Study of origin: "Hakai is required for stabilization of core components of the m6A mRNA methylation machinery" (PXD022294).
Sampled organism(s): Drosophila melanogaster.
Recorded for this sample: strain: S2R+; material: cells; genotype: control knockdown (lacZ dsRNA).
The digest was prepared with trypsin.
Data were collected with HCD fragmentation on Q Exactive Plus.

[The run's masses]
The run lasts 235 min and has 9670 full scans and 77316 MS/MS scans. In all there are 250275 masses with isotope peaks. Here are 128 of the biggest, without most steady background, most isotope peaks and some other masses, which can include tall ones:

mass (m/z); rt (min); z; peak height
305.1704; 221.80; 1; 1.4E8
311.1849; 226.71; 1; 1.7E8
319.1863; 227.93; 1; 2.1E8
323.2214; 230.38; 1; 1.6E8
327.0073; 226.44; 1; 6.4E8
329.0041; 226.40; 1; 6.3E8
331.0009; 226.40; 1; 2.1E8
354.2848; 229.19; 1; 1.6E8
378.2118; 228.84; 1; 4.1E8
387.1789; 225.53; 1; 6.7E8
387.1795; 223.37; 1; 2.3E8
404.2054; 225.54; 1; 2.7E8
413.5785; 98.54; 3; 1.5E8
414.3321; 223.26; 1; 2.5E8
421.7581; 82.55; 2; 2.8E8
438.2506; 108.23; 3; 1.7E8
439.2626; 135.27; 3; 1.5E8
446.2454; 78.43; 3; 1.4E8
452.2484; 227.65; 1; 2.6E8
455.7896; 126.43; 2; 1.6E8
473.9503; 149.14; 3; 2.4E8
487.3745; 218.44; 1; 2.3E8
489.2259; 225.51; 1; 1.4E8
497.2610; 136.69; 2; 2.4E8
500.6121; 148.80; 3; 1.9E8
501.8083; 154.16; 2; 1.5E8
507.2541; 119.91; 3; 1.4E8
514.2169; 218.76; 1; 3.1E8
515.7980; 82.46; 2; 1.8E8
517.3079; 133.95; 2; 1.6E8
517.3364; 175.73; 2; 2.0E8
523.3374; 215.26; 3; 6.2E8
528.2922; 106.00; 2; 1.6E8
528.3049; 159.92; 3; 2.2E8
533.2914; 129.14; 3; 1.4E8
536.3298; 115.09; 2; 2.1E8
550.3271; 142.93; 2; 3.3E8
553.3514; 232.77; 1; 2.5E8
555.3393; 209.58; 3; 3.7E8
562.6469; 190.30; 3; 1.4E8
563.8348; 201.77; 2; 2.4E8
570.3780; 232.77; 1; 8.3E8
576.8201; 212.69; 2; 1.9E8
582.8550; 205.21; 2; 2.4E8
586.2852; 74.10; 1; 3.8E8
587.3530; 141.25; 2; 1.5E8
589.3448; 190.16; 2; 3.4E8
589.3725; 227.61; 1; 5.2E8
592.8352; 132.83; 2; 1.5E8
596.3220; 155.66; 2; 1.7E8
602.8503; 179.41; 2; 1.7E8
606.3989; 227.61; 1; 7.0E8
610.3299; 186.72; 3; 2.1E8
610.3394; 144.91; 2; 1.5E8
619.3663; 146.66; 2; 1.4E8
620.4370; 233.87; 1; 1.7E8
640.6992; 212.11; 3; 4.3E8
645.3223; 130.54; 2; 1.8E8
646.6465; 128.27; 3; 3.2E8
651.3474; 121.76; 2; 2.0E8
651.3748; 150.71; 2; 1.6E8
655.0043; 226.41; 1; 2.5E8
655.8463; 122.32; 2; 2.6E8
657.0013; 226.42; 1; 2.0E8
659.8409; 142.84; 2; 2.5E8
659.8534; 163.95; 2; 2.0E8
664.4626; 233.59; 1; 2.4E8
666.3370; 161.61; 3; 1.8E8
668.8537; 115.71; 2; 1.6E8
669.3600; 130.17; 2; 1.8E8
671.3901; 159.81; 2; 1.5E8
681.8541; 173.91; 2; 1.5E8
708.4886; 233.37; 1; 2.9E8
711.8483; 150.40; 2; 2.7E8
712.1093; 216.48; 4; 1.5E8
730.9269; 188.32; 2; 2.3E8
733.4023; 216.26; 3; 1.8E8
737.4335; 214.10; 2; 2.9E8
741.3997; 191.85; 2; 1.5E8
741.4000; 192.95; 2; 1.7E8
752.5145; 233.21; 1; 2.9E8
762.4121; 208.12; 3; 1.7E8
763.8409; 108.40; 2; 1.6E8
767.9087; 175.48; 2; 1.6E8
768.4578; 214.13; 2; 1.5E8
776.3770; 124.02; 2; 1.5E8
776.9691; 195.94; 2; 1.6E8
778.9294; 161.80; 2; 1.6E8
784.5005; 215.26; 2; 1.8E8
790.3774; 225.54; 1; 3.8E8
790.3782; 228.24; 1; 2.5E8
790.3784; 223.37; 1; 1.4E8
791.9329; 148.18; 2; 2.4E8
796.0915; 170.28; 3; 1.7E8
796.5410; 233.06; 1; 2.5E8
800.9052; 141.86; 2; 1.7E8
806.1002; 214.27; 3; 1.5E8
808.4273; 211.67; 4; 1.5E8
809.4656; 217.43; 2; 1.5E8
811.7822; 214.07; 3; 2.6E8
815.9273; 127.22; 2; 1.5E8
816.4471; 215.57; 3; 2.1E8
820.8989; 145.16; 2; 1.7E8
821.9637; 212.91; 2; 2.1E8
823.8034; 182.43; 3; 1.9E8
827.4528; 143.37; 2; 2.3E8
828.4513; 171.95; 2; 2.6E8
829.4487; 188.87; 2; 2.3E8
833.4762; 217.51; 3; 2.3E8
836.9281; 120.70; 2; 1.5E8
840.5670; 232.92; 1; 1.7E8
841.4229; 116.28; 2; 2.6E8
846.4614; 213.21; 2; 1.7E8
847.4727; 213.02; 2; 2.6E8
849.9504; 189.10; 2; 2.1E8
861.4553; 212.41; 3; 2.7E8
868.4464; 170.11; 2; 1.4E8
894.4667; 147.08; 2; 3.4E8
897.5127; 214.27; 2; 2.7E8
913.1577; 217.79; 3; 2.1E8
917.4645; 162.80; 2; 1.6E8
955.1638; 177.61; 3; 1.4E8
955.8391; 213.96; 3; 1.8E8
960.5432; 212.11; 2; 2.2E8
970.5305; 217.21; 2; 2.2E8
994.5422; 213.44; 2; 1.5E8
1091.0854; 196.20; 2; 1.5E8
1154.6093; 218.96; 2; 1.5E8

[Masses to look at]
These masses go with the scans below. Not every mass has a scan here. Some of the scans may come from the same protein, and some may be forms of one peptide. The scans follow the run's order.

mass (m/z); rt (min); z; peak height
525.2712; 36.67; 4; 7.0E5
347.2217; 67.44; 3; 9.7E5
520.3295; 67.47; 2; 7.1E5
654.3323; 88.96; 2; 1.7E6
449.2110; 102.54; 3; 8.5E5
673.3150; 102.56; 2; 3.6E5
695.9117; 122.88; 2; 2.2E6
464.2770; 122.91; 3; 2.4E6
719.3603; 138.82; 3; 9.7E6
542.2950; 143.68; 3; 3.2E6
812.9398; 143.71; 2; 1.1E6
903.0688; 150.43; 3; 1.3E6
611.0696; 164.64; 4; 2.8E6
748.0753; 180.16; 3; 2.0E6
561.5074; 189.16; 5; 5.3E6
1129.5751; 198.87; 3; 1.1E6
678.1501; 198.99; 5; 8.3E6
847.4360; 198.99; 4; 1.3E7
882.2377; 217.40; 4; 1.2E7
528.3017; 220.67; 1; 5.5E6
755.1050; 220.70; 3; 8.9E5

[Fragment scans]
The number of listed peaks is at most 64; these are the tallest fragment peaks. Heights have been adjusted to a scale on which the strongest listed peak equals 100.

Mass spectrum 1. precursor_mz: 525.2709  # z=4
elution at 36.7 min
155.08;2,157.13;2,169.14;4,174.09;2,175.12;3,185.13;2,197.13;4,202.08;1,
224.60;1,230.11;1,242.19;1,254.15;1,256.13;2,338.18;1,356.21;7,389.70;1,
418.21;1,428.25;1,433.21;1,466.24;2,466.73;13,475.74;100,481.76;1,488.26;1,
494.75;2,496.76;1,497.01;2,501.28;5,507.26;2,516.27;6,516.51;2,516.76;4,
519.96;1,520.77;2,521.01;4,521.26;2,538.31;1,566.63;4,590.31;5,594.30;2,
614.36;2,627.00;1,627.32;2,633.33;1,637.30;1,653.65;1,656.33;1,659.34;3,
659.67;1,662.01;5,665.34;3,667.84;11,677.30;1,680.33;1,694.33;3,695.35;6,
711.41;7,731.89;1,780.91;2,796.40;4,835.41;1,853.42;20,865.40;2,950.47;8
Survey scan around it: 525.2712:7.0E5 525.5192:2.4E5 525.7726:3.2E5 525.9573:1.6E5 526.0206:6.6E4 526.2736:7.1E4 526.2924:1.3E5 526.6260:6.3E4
Likeliest peptide: NSQAHKDNQLNHPLTQPR
Confidence: confident, 99%
Could also be: none found
Source protein: Protein associated with topo II related - 1, isoform A (Patr-1, Q9VEN9)
Marked peaks: a2 174.09, y1 175.12, b2 202.08, y6(2+) 356.21, y8(2+) 481.76, y17(4+) 496.76, y17(4+) 13C 497.01, y4 501.28, prec-18(4+) 520.77, prec-17(4+) 521.01, prec-17(4+) 13C 521.26, y9(2+) 538.31, y14(3+) 566.63, y15(3+) 590.31, y5 614.36, y17(3+) 662.01, b12(2+) 694.33, y6 711.41, y13(2+) 780.91

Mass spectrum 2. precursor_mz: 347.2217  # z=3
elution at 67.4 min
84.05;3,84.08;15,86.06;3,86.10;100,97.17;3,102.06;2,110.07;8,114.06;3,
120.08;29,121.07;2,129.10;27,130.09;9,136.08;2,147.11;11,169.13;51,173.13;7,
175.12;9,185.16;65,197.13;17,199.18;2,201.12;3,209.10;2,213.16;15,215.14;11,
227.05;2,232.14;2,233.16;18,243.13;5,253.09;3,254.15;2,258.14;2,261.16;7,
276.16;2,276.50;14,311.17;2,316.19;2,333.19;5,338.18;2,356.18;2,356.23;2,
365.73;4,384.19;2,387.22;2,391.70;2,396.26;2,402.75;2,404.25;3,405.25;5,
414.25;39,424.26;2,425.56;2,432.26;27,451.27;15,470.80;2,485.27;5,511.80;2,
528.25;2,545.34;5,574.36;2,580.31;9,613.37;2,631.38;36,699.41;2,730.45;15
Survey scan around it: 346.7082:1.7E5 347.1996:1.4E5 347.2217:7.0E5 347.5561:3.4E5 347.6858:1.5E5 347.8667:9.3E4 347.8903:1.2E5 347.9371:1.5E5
Likeliest peptide: VLPVGGIKEK
Confidence: confident, 99%
Could also be: none found
Source protein: Lon protease homolog, mitochondrial (Lon, Q7KUT2)
Marked peaks: imm E-18 84.05, imm K-17 84.08, imm L/I 86.10, imm E 102.06, y1-18 129.10, y1-17 130.09, y1 147.11, PV-28 internal 169.13, a2 185.16, PV internal 197.13, b2 213.16, PVG internal 254.15, y2-18 258.14, y2 276.16, y8(3+) 276.50, PVGG internal 311.17, y6(2+) 316.19, GGIK internal 356.23, y7(2+) 365.73, y3-17 387.22, y3 404.25, y8-18(2+) 405.25, y8(2+) 414.25, PVGGI internal 424.26, y9(2+) 470.80, y5 574.36, y6-18 613.37, y6 631.38, y7 730.45

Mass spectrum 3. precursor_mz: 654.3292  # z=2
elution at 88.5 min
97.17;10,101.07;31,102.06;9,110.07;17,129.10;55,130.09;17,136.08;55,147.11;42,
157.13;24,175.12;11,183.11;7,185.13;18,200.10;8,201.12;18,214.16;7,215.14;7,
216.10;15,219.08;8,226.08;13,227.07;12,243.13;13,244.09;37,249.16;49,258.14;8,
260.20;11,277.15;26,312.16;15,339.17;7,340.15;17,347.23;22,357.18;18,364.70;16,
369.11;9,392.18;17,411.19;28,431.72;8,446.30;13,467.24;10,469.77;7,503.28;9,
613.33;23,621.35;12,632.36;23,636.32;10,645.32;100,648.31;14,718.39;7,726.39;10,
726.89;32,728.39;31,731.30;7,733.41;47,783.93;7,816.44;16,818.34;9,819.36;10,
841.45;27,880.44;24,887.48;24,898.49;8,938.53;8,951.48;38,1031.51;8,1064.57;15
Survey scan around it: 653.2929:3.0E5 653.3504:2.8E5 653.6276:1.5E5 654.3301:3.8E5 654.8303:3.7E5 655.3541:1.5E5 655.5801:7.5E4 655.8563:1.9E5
Likeliest peptide: QDIAM[Oxidation]TGEVSLK
Confidence: confident, 99%
Could also be: none found
Source protein: Lon protease homolog, mitochondrial (Lon, Q7KUT2)
Marked peaks: a1 101.07, imm E 102.06, y1-18 129.10, y1-17 130.09, y1 147.11, IA-28 internal 157.13, SL-18 internal 183.11, IA internal 185.13, SL internal 201.12, a2 216.10, AM[Oxidation] internal 219.08, b2-18 226.08, b2-17 227.07, b2 244.09, y2 260.20, b3-18 339.17, b3-17 340.15, y3 347.23, b3 357.18, b4-17 411.19, y8-18(2+) 431.72, y4 446.30, y9-18(2+) 467.24, y6 632.36, prec-18(2+) 645.32, y7 733.41, y8-64 816.44, y8 880.44, y9-64 887.48, y9 951.48, y10 1064.57

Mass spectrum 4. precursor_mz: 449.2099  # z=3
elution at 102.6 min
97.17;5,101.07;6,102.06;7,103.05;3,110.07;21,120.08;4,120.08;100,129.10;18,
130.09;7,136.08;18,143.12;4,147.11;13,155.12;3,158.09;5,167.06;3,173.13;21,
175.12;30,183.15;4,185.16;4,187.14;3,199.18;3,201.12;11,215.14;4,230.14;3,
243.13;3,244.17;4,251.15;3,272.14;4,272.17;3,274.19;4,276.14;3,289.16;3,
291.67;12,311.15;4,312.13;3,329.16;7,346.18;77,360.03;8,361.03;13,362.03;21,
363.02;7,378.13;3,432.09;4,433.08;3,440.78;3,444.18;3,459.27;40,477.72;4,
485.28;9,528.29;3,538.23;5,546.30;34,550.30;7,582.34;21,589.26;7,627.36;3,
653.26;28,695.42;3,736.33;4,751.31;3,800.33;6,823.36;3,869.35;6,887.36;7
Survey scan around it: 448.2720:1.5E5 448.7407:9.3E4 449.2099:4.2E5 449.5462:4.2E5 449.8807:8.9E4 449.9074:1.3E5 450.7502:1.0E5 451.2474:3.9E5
Likeliest peptide: KM[Oxidation]FDDFSLGNR
Confidence: confident, 99%
Could also be: none found
Source protein: Protein associated with topo II related - 1, isoform A (Patr-1, Q9VEN9)
Marked peaks: imm F 120.08, y1-17 158.09, SL-28 internal 173.13, y1 175.12, SL internal 201.12, y4(2+) 230.14, y2-17 272.14, b2 276.14, y2 289.16, y3-17 329.16, y3 346.18, FDD internal 378.13, b7(2+) 444.18, y4 459.27, y5-18 528.29, b4 538.23, y5 546.30, b5-64 589.26, b5 653.26, b6-64 736.33, b6 800.33, b7-64 823.36, b7-18 869.35, b7 887.36

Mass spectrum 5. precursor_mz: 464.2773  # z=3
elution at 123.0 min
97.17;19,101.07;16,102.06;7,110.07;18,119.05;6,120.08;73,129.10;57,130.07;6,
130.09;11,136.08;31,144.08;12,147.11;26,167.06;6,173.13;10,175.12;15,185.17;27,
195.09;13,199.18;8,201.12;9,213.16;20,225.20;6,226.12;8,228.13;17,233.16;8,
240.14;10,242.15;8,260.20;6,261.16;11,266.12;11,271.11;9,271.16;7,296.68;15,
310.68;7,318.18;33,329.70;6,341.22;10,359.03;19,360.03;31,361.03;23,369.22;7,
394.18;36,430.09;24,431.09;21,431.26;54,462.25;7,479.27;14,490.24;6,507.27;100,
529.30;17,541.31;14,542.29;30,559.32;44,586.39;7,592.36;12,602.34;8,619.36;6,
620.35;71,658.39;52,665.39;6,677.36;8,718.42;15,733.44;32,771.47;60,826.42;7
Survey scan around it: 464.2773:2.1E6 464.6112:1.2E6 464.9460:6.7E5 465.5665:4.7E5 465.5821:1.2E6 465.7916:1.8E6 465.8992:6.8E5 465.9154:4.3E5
Likeliest peptide: GHAQLILVQLGNK
Confidence: confident, 99%
Could also be: none found
Source protein: Protein associated with topo II related - 1, isoform A (Patr-1, Q9VEN9)
Marked peaks: imm Q 101.07, imm H 110.07, y1-18 129.10, y1-17 130.09, y1 147.11, LV-28 internal 185.17, b2 195.09, LV internal 213.16, VQ internal 228.13, QL internal 242.15, y2 261.16, b3 266.12, b6(2+) 310.68, y3 318.18, y6(2+) 329.70, LVQ internal 341.22, b4 394.18, y4 431.26, a5 479.27, b5-17 490.24, b5 507.27, y5-17 542.29, y5 559.32, a6 592.36, b6-18 602.34, b6 620.35, y6 658.39, b7 733.44, y7 771.47

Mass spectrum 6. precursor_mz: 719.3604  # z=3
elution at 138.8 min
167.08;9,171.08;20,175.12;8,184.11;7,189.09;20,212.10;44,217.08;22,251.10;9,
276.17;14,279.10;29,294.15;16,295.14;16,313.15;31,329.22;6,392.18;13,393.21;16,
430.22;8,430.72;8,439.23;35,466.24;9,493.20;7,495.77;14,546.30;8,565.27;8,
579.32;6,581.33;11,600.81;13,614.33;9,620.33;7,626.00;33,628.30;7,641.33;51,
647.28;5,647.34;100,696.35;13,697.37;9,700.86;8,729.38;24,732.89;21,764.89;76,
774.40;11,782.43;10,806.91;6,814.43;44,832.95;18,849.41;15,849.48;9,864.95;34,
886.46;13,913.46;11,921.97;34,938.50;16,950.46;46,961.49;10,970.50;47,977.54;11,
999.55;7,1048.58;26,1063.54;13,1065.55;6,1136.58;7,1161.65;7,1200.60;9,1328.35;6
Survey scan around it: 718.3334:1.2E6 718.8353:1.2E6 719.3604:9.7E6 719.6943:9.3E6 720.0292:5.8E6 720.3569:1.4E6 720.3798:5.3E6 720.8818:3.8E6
Likeliest peptide: TDPNTVAGSLHITGNLGDVM[Oxidation]K
Confidence: confident, 99%
Could also be: none found
Source protein: Lon protease homolog, mitochondrial (Lon, Q7KUT2)
Marked peaks: PN-28 internal 184.11, a2 189.09, PN internal 212.10, b2 217.08, y2 294.15, PNT-18 internal 295.14, PNT internal 313.15, y3-64 329.22, y3 393.21, y5 565.27, y11(2+) 600.81, b6 628.30, y19(3+) 647.34, y14-64(2+) 697.37, y13(2+) 700.86, y14(2+) 729.38, y15-64(2+) 732.89, y15(2+) 764.89, y16-64(2+) 782.43, y16(2+) 814.43, y17-64(2+) 832.95, y8 849.41, y17(2+) 864.95, y9-64 886.46, y18-17(2+) 913.46, y18(2+) 921.97, y19-64(2+) 938.50, y9 950.46, y19-18(2+) 961.49, y19(2+) 970.50, y10-64 999.55, y10 1063.54, y11 1200.60

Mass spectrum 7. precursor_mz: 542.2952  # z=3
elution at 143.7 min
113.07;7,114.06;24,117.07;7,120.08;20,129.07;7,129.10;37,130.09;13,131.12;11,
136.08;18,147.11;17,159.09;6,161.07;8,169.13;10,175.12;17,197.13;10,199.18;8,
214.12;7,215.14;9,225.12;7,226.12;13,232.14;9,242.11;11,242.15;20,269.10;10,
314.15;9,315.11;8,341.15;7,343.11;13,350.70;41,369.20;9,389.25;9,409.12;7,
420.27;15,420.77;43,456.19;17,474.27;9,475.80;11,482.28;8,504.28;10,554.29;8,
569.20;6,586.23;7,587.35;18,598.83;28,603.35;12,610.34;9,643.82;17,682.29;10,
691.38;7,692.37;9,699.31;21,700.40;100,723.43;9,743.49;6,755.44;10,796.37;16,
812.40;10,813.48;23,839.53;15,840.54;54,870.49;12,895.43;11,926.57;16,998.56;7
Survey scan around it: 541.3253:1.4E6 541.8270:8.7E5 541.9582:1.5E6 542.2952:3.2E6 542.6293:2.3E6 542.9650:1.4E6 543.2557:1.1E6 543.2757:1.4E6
Likeliest peptide: SGVNC[Nethylmaleimide]LILPVDNKK
Confidence: confident, 99%
Could also be: none found
Source protein: Lon protease homolog, mitochondrial (Lon, Q7KUT2)
Marked peaks: a2 117.07, y1-18 129.10, y1-17 130.09, y1 147.11, b3-18 226.12, b4-17 341.15, y6(2+) 350.70, y3 389.25, NC[Nethylmaleimide]L internal 456.19, y4 504.28, PVDNK internal 554.29, b5-17 569.20, b5 586.23, y5 603.35, b6-17 682.29, y11(2+) 691.38, b6 699.31, y6 700.40, b7 812.40, y7 813.48, y8 926.57

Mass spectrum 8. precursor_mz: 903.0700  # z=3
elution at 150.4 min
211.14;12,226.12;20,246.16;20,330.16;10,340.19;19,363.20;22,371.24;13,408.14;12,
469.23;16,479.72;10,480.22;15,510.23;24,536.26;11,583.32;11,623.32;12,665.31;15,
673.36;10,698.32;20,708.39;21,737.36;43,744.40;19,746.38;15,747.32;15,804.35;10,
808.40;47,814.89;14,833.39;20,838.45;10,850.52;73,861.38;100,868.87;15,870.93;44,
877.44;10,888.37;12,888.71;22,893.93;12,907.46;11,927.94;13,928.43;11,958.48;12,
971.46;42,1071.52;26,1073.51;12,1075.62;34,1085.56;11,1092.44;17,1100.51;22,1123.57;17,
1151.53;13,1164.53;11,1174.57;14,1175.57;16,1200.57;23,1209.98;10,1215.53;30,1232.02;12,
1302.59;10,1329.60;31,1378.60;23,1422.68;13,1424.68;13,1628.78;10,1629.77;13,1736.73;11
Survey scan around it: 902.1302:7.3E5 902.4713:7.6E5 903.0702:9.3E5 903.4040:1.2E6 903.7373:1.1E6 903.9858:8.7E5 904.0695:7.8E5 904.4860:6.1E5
Likeliest peptide: RPDGTGNYPLEEYDEYANLM[Oxidation]STR
Confidence: confident, 99%
Could also be: none found
Source protein: Protein associated with topo II related - 1, isoform A (Patr-1, Q9VEN9)
Marked peaks: PL internal 211.14, PLE internal 340.19, y3 363.20, EYD internal 408.14, PLEE internal 469.23, b9(2+) 479.72, y4 510.23, b10(2+) 536.26, y5 623.32, b12(2+) 665.31, b7 698.32, y6 737.36, y7-64 744.40, PLEEYD internal 747.32, b14(2+) 804.35, y7 808.40, a8 833.39, b8 861.38, b15(2+) 868.87, y8-64 907.46, y8 971.46, b10 1071.52, y9 1100.51, y10-64 1151.53, b11 1200.57, y10 1215.53, b12 1329.60, y11 1378.60, b15 1736.73

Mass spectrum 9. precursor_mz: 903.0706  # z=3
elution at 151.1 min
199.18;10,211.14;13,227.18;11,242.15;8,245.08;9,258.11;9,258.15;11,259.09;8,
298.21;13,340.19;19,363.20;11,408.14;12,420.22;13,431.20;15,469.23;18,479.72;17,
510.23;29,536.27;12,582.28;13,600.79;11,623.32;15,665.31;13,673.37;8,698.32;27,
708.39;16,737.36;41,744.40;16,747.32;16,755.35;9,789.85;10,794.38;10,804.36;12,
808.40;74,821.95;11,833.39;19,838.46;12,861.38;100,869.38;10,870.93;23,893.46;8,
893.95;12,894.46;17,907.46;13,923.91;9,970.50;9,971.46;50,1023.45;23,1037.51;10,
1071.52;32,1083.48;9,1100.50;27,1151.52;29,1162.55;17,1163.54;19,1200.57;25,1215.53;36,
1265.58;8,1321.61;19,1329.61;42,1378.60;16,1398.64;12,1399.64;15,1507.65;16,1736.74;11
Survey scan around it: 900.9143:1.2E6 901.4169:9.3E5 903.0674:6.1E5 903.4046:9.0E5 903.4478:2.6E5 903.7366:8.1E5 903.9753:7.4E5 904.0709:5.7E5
The same precursor as scan 8. Shared peaks include scan 8's y4, y5, y6, y7, y8, y9, y10 and y11.
Likeliest peptide: RPDGTGNYPLEEYDEYANLM[Oxidation]STR
Confidence: confident, 99%
Could also be: none found
Source protein: Protein associated with topo II related - 1, isoform A (Patr-1, Q9VEN9)
Marked peaks: PL internal 211.14, DE internal 245.08, EE internal 259.09, PLE internal 340.19, y3 363.20, EYD internal 408.14, b8(2+) 431.20, PLEE internal 469.23, b9(2+) 479.72, y4 510.23, b10(2+) 536.27, b11(2+) 600.79, y5 623.32, b12(2+) 665.31, y6-64 673.37, b7 698.32, y6 737.36, y7-64 744.40, PLEEYD internal 747.32, b14(2+) 804.36, y7 808.40, a8 833.39, b8 861.38, y8-64 907.46, y15(2+) 923.91, y8 971.46, b10 1071.52, y9-17 1083.48, y9 1100.50, b11 1200.57, y10 1215.53, b12 1329.61, y11 1378.60, y12 1507.65, b15 1736.74

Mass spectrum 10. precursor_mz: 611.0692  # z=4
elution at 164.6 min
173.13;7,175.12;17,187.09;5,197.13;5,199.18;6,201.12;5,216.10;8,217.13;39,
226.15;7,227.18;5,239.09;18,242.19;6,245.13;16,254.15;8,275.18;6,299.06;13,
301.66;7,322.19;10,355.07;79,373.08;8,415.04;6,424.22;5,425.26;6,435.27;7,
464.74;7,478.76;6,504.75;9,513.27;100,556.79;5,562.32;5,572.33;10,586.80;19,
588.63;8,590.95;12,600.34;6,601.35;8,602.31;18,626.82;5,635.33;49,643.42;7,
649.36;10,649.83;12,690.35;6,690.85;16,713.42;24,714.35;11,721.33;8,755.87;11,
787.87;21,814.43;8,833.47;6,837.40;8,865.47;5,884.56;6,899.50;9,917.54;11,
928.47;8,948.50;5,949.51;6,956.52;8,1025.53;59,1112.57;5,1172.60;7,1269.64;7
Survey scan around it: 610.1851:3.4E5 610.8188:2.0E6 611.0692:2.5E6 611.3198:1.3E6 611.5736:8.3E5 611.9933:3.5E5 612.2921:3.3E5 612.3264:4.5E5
Likeliest peptide: IKLDSGVWGSQPFPNNQHLFR at M+1
Confidence: confident, 99%
Could also be: none found
Source protein: Protein associated with topo II related - 1, isoform A (Patr-1, Q9VEN9)
Marked peaks: y1 175.12, SQ internal 216.10, PF-28 internal 217.13, b2 242.19, PF internal 245.13, y2 322.19, y3 435.27, y7(2+) 464.74, b9(2+) 478.76, y8-17(2+) 504.75, y8(2+) 513.27, y4 572.33, y9(2+) 586.80, y10-17(2+) 626.82, y10(2+) 635.33, y11-17(2+) 690.85, b7 713.42, y6 814.43, b8 899.50, y7 928.47, b9 956.52, y8 1025.53, y9 1172.60, y10 1269.64

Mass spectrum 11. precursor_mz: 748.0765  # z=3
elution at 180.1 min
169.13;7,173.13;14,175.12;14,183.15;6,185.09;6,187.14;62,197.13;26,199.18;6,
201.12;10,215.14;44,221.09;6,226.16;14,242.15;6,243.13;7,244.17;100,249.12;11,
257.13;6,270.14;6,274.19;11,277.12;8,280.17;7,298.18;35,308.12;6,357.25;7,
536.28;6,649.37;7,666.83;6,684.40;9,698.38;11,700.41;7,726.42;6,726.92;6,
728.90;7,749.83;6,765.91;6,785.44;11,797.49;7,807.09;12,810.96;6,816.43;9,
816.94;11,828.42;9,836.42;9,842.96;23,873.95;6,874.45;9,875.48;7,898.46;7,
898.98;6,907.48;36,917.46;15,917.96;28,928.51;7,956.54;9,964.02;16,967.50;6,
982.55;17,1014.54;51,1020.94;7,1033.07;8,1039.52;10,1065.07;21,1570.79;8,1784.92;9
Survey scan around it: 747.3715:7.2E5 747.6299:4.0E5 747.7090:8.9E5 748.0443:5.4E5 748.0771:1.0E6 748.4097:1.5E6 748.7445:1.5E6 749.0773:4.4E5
Likeliest peptide: ITTLEDIERNM[Oxidation]IIQQAIPK
Confidence: confident, 99%
Could also be: none found
Source protein: Protein associated with topo II related - 1, isoform A (Patr-1, Q9VEN9)
Marked peaks: a2 187.14, b2-18 197.13, b2 215.14, y2-18 226.16, IQ internal 242.15, LE internal 243.13, y2 244.17, QQ internal 257.13, b3-18 298.18, y3 357.25, b9(2+) 536.28, b11(2+) 666.83, y6 684.40, y12(2+) 728.90, y13(2+) 785.44, y7 797.49, y14-64(2+) 810.96, y14(2+) 842.96, y15-64(2+) 875.48, y15(2+) 907.48, y16(2+) 964.02, y17-64(2+) 982.55, y17(2+) 1014.54, y18-64(2+) 1033.07, y18(2+) 1065.07

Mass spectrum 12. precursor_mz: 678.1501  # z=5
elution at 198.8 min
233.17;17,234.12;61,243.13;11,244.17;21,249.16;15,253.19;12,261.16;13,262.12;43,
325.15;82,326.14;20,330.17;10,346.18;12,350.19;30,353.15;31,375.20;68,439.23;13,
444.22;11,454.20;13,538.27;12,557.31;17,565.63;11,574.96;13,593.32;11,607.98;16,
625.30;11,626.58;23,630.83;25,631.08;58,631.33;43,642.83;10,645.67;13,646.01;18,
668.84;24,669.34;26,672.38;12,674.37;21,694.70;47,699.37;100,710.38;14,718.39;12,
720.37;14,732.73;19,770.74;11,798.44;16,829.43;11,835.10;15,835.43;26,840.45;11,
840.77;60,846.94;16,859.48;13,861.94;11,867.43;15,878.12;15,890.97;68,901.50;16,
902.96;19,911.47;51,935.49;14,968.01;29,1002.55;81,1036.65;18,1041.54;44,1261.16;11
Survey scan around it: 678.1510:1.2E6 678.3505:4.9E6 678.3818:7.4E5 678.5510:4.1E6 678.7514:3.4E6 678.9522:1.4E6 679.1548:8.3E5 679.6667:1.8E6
Likeliest peptide: NFLYSLEPNNLFLEQEHIHLHVPEGATPK
Confidence: confident, 99%
Could also be: none found
Source protein: Lon protease homolog, mitochondrial (Lon, Q7KUT2)
Marked peaks: FL-28 internal 233.17, a2 234.12, LE internal 243.13, y2 244.17, FL internal 261.16, b2 262.12, PNN internal 326.14, SLE internal 330.17, y7(2+) 350.19, b3 375.20, PNNL internal 439.23, b4 538.27, y11(2+) 593.32, y16(3+) 607.98, b5 625.30, y17(3+) 645.67, y17(3+) 13C 646.01, y18(3+) 694.70, y7 699.37, y13(2+) 718.39, b6-18 720.37, y8 798.44, y22(3+) 840.77, y15(2+) 846.94, b7 867.43, y16(2+) 911.47, y9 935.49, y17(2+) 968.01, y18(2+) 1041.54

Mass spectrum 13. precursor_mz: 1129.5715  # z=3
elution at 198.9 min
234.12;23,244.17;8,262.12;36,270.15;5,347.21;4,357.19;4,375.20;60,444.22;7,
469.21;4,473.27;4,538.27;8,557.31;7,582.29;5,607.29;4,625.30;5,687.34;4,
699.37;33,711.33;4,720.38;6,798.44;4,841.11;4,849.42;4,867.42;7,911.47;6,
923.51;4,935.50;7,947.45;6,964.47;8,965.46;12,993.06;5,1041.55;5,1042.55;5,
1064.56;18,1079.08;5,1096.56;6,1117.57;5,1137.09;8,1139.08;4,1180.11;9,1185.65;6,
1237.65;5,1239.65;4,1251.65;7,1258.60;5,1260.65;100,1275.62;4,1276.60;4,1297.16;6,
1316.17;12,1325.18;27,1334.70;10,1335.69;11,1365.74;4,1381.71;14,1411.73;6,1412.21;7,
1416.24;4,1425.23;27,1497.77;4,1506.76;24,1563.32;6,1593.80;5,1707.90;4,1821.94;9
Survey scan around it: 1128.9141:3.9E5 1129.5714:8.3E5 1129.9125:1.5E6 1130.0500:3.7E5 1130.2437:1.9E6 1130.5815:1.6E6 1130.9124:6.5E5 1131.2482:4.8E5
Same neutral mass as scan 12, at another charge and at about the same time. The peaks in common include scan 12's b5, b7, y2, y7, y8, y9, y16(2+) and y18(2+).
Likeliest peptide: NFLYSLEPNNLFLEQEHIHLHVPEGATPK
Confidence: confident, 99%
Could also be: none found
Source protein: Lon protease homolog, mitochondrial (Lon, Q7KUT2)
Marked peaks: a2 234.12, y2 244.17, b2 262.12, ATP internal 270.15, a3 347.21, b3-18 357.19, b3 375.20, y5 473.27, b4 538.27, b5-18 607.29, b5 625.30, y7 699.37, b6-18 720.38, y8 798.44, b7-18 849.42, b7 867.42, y16(2+) 911.47, y9 935.50, b8-17 947.45, b8 964.47, y18(2+) 1041.55, y27(3+) 1042.55, y11 1185.65, y22-18(2+) 1251.65, y22(2+) 1260.65, y23-18(2+) 1316.17, y23(2+) 1325.18, b22-18(2+) 1335.69, y24(2+) 1381.71, y25-18(2+) 1416.24, y25(2+) 1425.23, y26-18(2+) 1497.77, y26(2+) 1506.76, y27(2+) 1563.32, y16 1821.94

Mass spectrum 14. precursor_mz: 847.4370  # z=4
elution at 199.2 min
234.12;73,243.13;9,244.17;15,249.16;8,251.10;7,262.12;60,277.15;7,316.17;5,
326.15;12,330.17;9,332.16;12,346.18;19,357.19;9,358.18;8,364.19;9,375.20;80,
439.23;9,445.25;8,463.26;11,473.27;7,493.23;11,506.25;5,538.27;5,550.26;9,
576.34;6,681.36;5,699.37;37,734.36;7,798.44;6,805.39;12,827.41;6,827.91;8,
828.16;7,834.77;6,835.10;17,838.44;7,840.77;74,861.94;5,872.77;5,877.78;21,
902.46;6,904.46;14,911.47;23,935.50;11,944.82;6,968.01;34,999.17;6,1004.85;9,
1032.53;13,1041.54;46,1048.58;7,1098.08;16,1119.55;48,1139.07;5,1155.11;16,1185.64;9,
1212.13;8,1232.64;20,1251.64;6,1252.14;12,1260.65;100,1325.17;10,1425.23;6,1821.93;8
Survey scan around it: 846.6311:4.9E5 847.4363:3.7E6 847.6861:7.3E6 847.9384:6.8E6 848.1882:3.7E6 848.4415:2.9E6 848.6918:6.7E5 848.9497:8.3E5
The same neutral mass as scan 12, at another charge and at about the same time. Recurring here: that scan's y2, y7, y8, y9, y16(2+), y17(2+), y18(2+) and y22(3+).
Likeliest peptide: NFLYSLEPNNLFLEQEHIHLHVPEGATPK
Confidence: confident, 99%
Could also be: none found
Source protein: Lon protease homolog, mitochondrial (Lon, Q7KUT2)
Marked peaks: a2 234.12, LE internal 243.13, y2 244.17, LY-28 internal 249.16, YS internal 251.10, b2 262.12, LY internal 277.15, PNN internal 326.15, SLE internal 330.17, LYS-18 internal 346.18, b3-18 357.19, b3-17 358.18, LYS internal 364.19, b3 375.20, PNNL internal 439.23, y5 473.27, YSLE internal 493.23, b4 538.27, y7-18 681.36, y7 699.37, y8 798.44, y22(3+) 840.77, y16-18(2+) 902.46, y16(2+) 911.47, y9 935.50, y17(2+) 968.01, y26(3+) 1004.85, y18(2+) 1041.54, y10 1048.58, y19(2+) 1098.08, y20(2+) 1155.11, y11 1185.64, y21(2+) 1212.13, y22-18(2+) 1251.64, y22-17(2+) 1252.14, y22(2+) 1260.65, y23(2+) 1325.17, y25(2+) 1425.23, y16 1821.93

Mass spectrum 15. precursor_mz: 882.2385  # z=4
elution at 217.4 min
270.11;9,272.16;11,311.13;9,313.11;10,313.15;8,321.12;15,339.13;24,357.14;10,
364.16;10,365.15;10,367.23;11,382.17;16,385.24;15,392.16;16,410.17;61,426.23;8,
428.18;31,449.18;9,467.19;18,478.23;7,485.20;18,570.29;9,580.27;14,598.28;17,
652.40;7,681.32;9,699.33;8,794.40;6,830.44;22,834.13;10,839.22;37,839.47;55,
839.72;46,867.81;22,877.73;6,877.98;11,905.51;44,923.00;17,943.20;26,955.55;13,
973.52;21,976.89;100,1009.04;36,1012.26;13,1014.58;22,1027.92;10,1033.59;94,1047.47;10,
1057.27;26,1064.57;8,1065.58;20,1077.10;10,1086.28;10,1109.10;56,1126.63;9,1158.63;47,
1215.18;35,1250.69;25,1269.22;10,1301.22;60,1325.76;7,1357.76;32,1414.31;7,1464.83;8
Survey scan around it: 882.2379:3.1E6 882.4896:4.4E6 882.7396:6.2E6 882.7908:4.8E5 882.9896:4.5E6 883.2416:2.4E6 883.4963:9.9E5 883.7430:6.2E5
Likeliest peptide: DGPSAGITIITALVSLATGKPVRQDIAM[Oxidation]TGEVSLK
Confidence: confident, 99%
Could also be: none found
Source protein: Lon protease homolog, mitochondrial (Lon, Q7KUT2)
Marked peaks: b3 270.11, GIT internal 272.16, GPSA internal 313.15, b4-18 339.13, b4 357.14, GITI internal 385.24, b5-18 410.17, PSAGI internal 426.23, b5 428.18, b6-18 467.19, b6 485.20, a7 570.29, b7-18 580.27, b7 598.28, b8-18 681.32, b8 699.33, b9-18 794.40, y15(2+) 830.44, y24(3+) 834.13, y33(4+) 839.22, y33(4+) 13C 839.47, y33(4+) 13C2 839.72, y25(3+) 867.81, prec-18(4+) 877.73, prec-17(4+) 877.98, y26(3+) 905.51, y17(2+) 923.00, y27(3+) 943.20, y18(2+) 973.52, y28(3+) 976.89, y19(2+) 1009.04, y29(3+) 1014.58, y30(3+) 1033.59, y31(3+) 1057.27, y10 1064.57, y20(2+) 1065.58, y21-64(2+) 1077.10, y32(3+) 1086.28, y21(2+) 1109.10, y22-64(2+) 1126.63, y22(2+) 1158.63, y23(2+) 1215.18, y24(2+) 1250.69, y25-64(2+) 1269.22, y25(2+) 1301.22, y26-64(2+) 1325.76, y26(2+) 1357.76, y27(2+) 1414.31, y28(2+) 1464.83

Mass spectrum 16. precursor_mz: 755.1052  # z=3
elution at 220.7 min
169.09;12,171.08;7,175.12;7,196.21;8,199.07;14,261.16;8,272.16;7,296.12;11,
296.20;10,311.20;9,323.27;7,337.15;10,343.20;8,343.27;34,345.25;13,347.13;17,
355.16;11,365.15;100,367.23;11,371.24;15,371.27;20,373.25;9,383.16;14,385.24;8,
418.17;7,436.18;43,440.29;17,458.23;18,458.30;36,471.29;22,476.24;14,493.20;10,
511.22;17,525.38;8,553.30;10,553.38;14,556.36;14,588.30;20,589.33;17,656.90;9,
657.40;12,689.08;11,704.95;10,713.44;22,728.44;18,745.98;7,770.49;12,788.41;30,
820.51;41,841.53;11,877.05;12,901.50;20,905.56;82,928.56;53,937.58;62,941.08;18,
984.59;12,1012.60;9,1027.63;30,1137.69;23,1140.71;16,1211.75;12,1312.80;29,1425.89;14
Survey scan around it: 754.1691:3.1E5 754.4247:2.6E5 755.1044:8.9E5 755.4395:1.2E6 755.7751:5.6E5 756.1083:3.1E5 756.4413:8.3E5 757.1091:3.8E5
Likeliest peptide: [Delta:H(2)C(2)]-DGPSAGITIITALVSLATGKPVR
Confidence: probable, 90%
Could also be: none found
Source protein: Lon protease homolog, mitochondrial (Lon, Q7KUT2)
Marked peaks: a2 171.08, y1 175.12, b2 199.07, GIT internal 272.16, b3 296.12, AGIT internal 343.20, a4 355.16, b4-18 365.15, y3 371.24, b4 383.16, GITI internal 385.24, b5-18 436.18, b6-18 493.20, b6 511.22, y5 556.36, y13(2+) 656.90, y6 657.40, y21(3+) 689.08, y14(2+) 713.44, y7 728.44, y16(2+) 820.51, y8 841.53, y17(2+) 877.05, y18(2+) 905.56, y9 928.56, y19(2+) 941.08, y20(2+) 984.59, y10 1027.63, y11 1140.71, y12 1211.75, y13 1312.80, y14 1425.89

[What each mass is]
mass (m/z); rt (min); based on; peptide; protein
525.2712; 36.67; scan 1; NSQAHKDNQLNHPLTQPR; Patr-1
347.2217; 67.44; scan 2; VLPVGGIKEK; Lon
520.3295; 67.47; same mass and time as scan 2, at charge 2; VLPVGGIKEK; Lon
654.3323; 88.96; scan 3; QDIAM[Oxidation]TGEVSLK; Lon
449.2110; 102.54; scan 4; KM[Oxidation]FDDFSLGNR; Patr-1
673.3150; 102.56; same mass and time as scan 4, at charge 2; KM[Oxidation]FDDFSLGNR; Patr-1
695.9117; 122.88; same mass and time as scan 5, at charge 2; GHAQLILVQLGNK; Patr-1
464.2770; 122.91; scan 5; GHAQLILVQLGNK; Patr-1
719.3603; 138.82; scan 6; TDPNTVAGSLHITGNLGDVM[Oxidation]K; Lon
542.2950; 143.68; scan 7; SGVNC[Nethylmaleimide]LILPVDNKK; Lon
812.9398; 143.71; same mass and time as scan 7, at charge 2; SGVNC[Nethylmaleimide]LILPVDNKK; Lon
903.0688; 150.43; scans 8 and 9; RPDGTGNYPLEEYDEYANLM[Oxidation]STR; Patr-1
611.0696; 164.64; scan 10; IKLDSGVWGSQPFPNNQHLFR at M+1; Patr-1
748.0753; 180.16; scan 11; ITTLEDIERNM[Oxidation]IIQQAIPK; Patr-1
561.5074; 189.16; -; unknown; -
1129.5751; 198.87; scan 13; NFLYSLEPNNLFLEQEHIHLHVPEGATPK; Lon
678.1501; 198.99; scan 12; NFLYSLEPNNLFLEQEHIHLHVPEGATPK; Lon
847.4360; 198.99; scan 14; NFLYSLEPNNLFLEQEHIHLHVPEGATPK; Lon
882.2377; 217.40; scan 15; DGPSAGITIITALVSLATGKPVRQDIAM[Oxidation]TGEVSLK; Lon
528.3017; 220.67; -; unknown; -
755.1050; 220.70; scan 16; [Delta:H(2)C(2)]-DGPSAGITIITALVSLATGKPVR; Lon

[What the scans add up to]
- Scans 1, 4, 5, 8, 9, 10 and 11: 6 peptides of Protein associated with topo II related - 1, isoform A (Patr-1, Q9VEN9). These scans cover residues 147-167, 209-227, 239-249, 487-509 and 550-580 of its 968 residues.
- Scans 2, 3, 6, 7, 12, 13, 14, 15 and 16: 7 peptides of Lon protease homolog, mitochondrial (Lon, Q7KUT2). These scans cover residues 834-854, 866-929, 932-941 and 948-961 of its 1024 residues.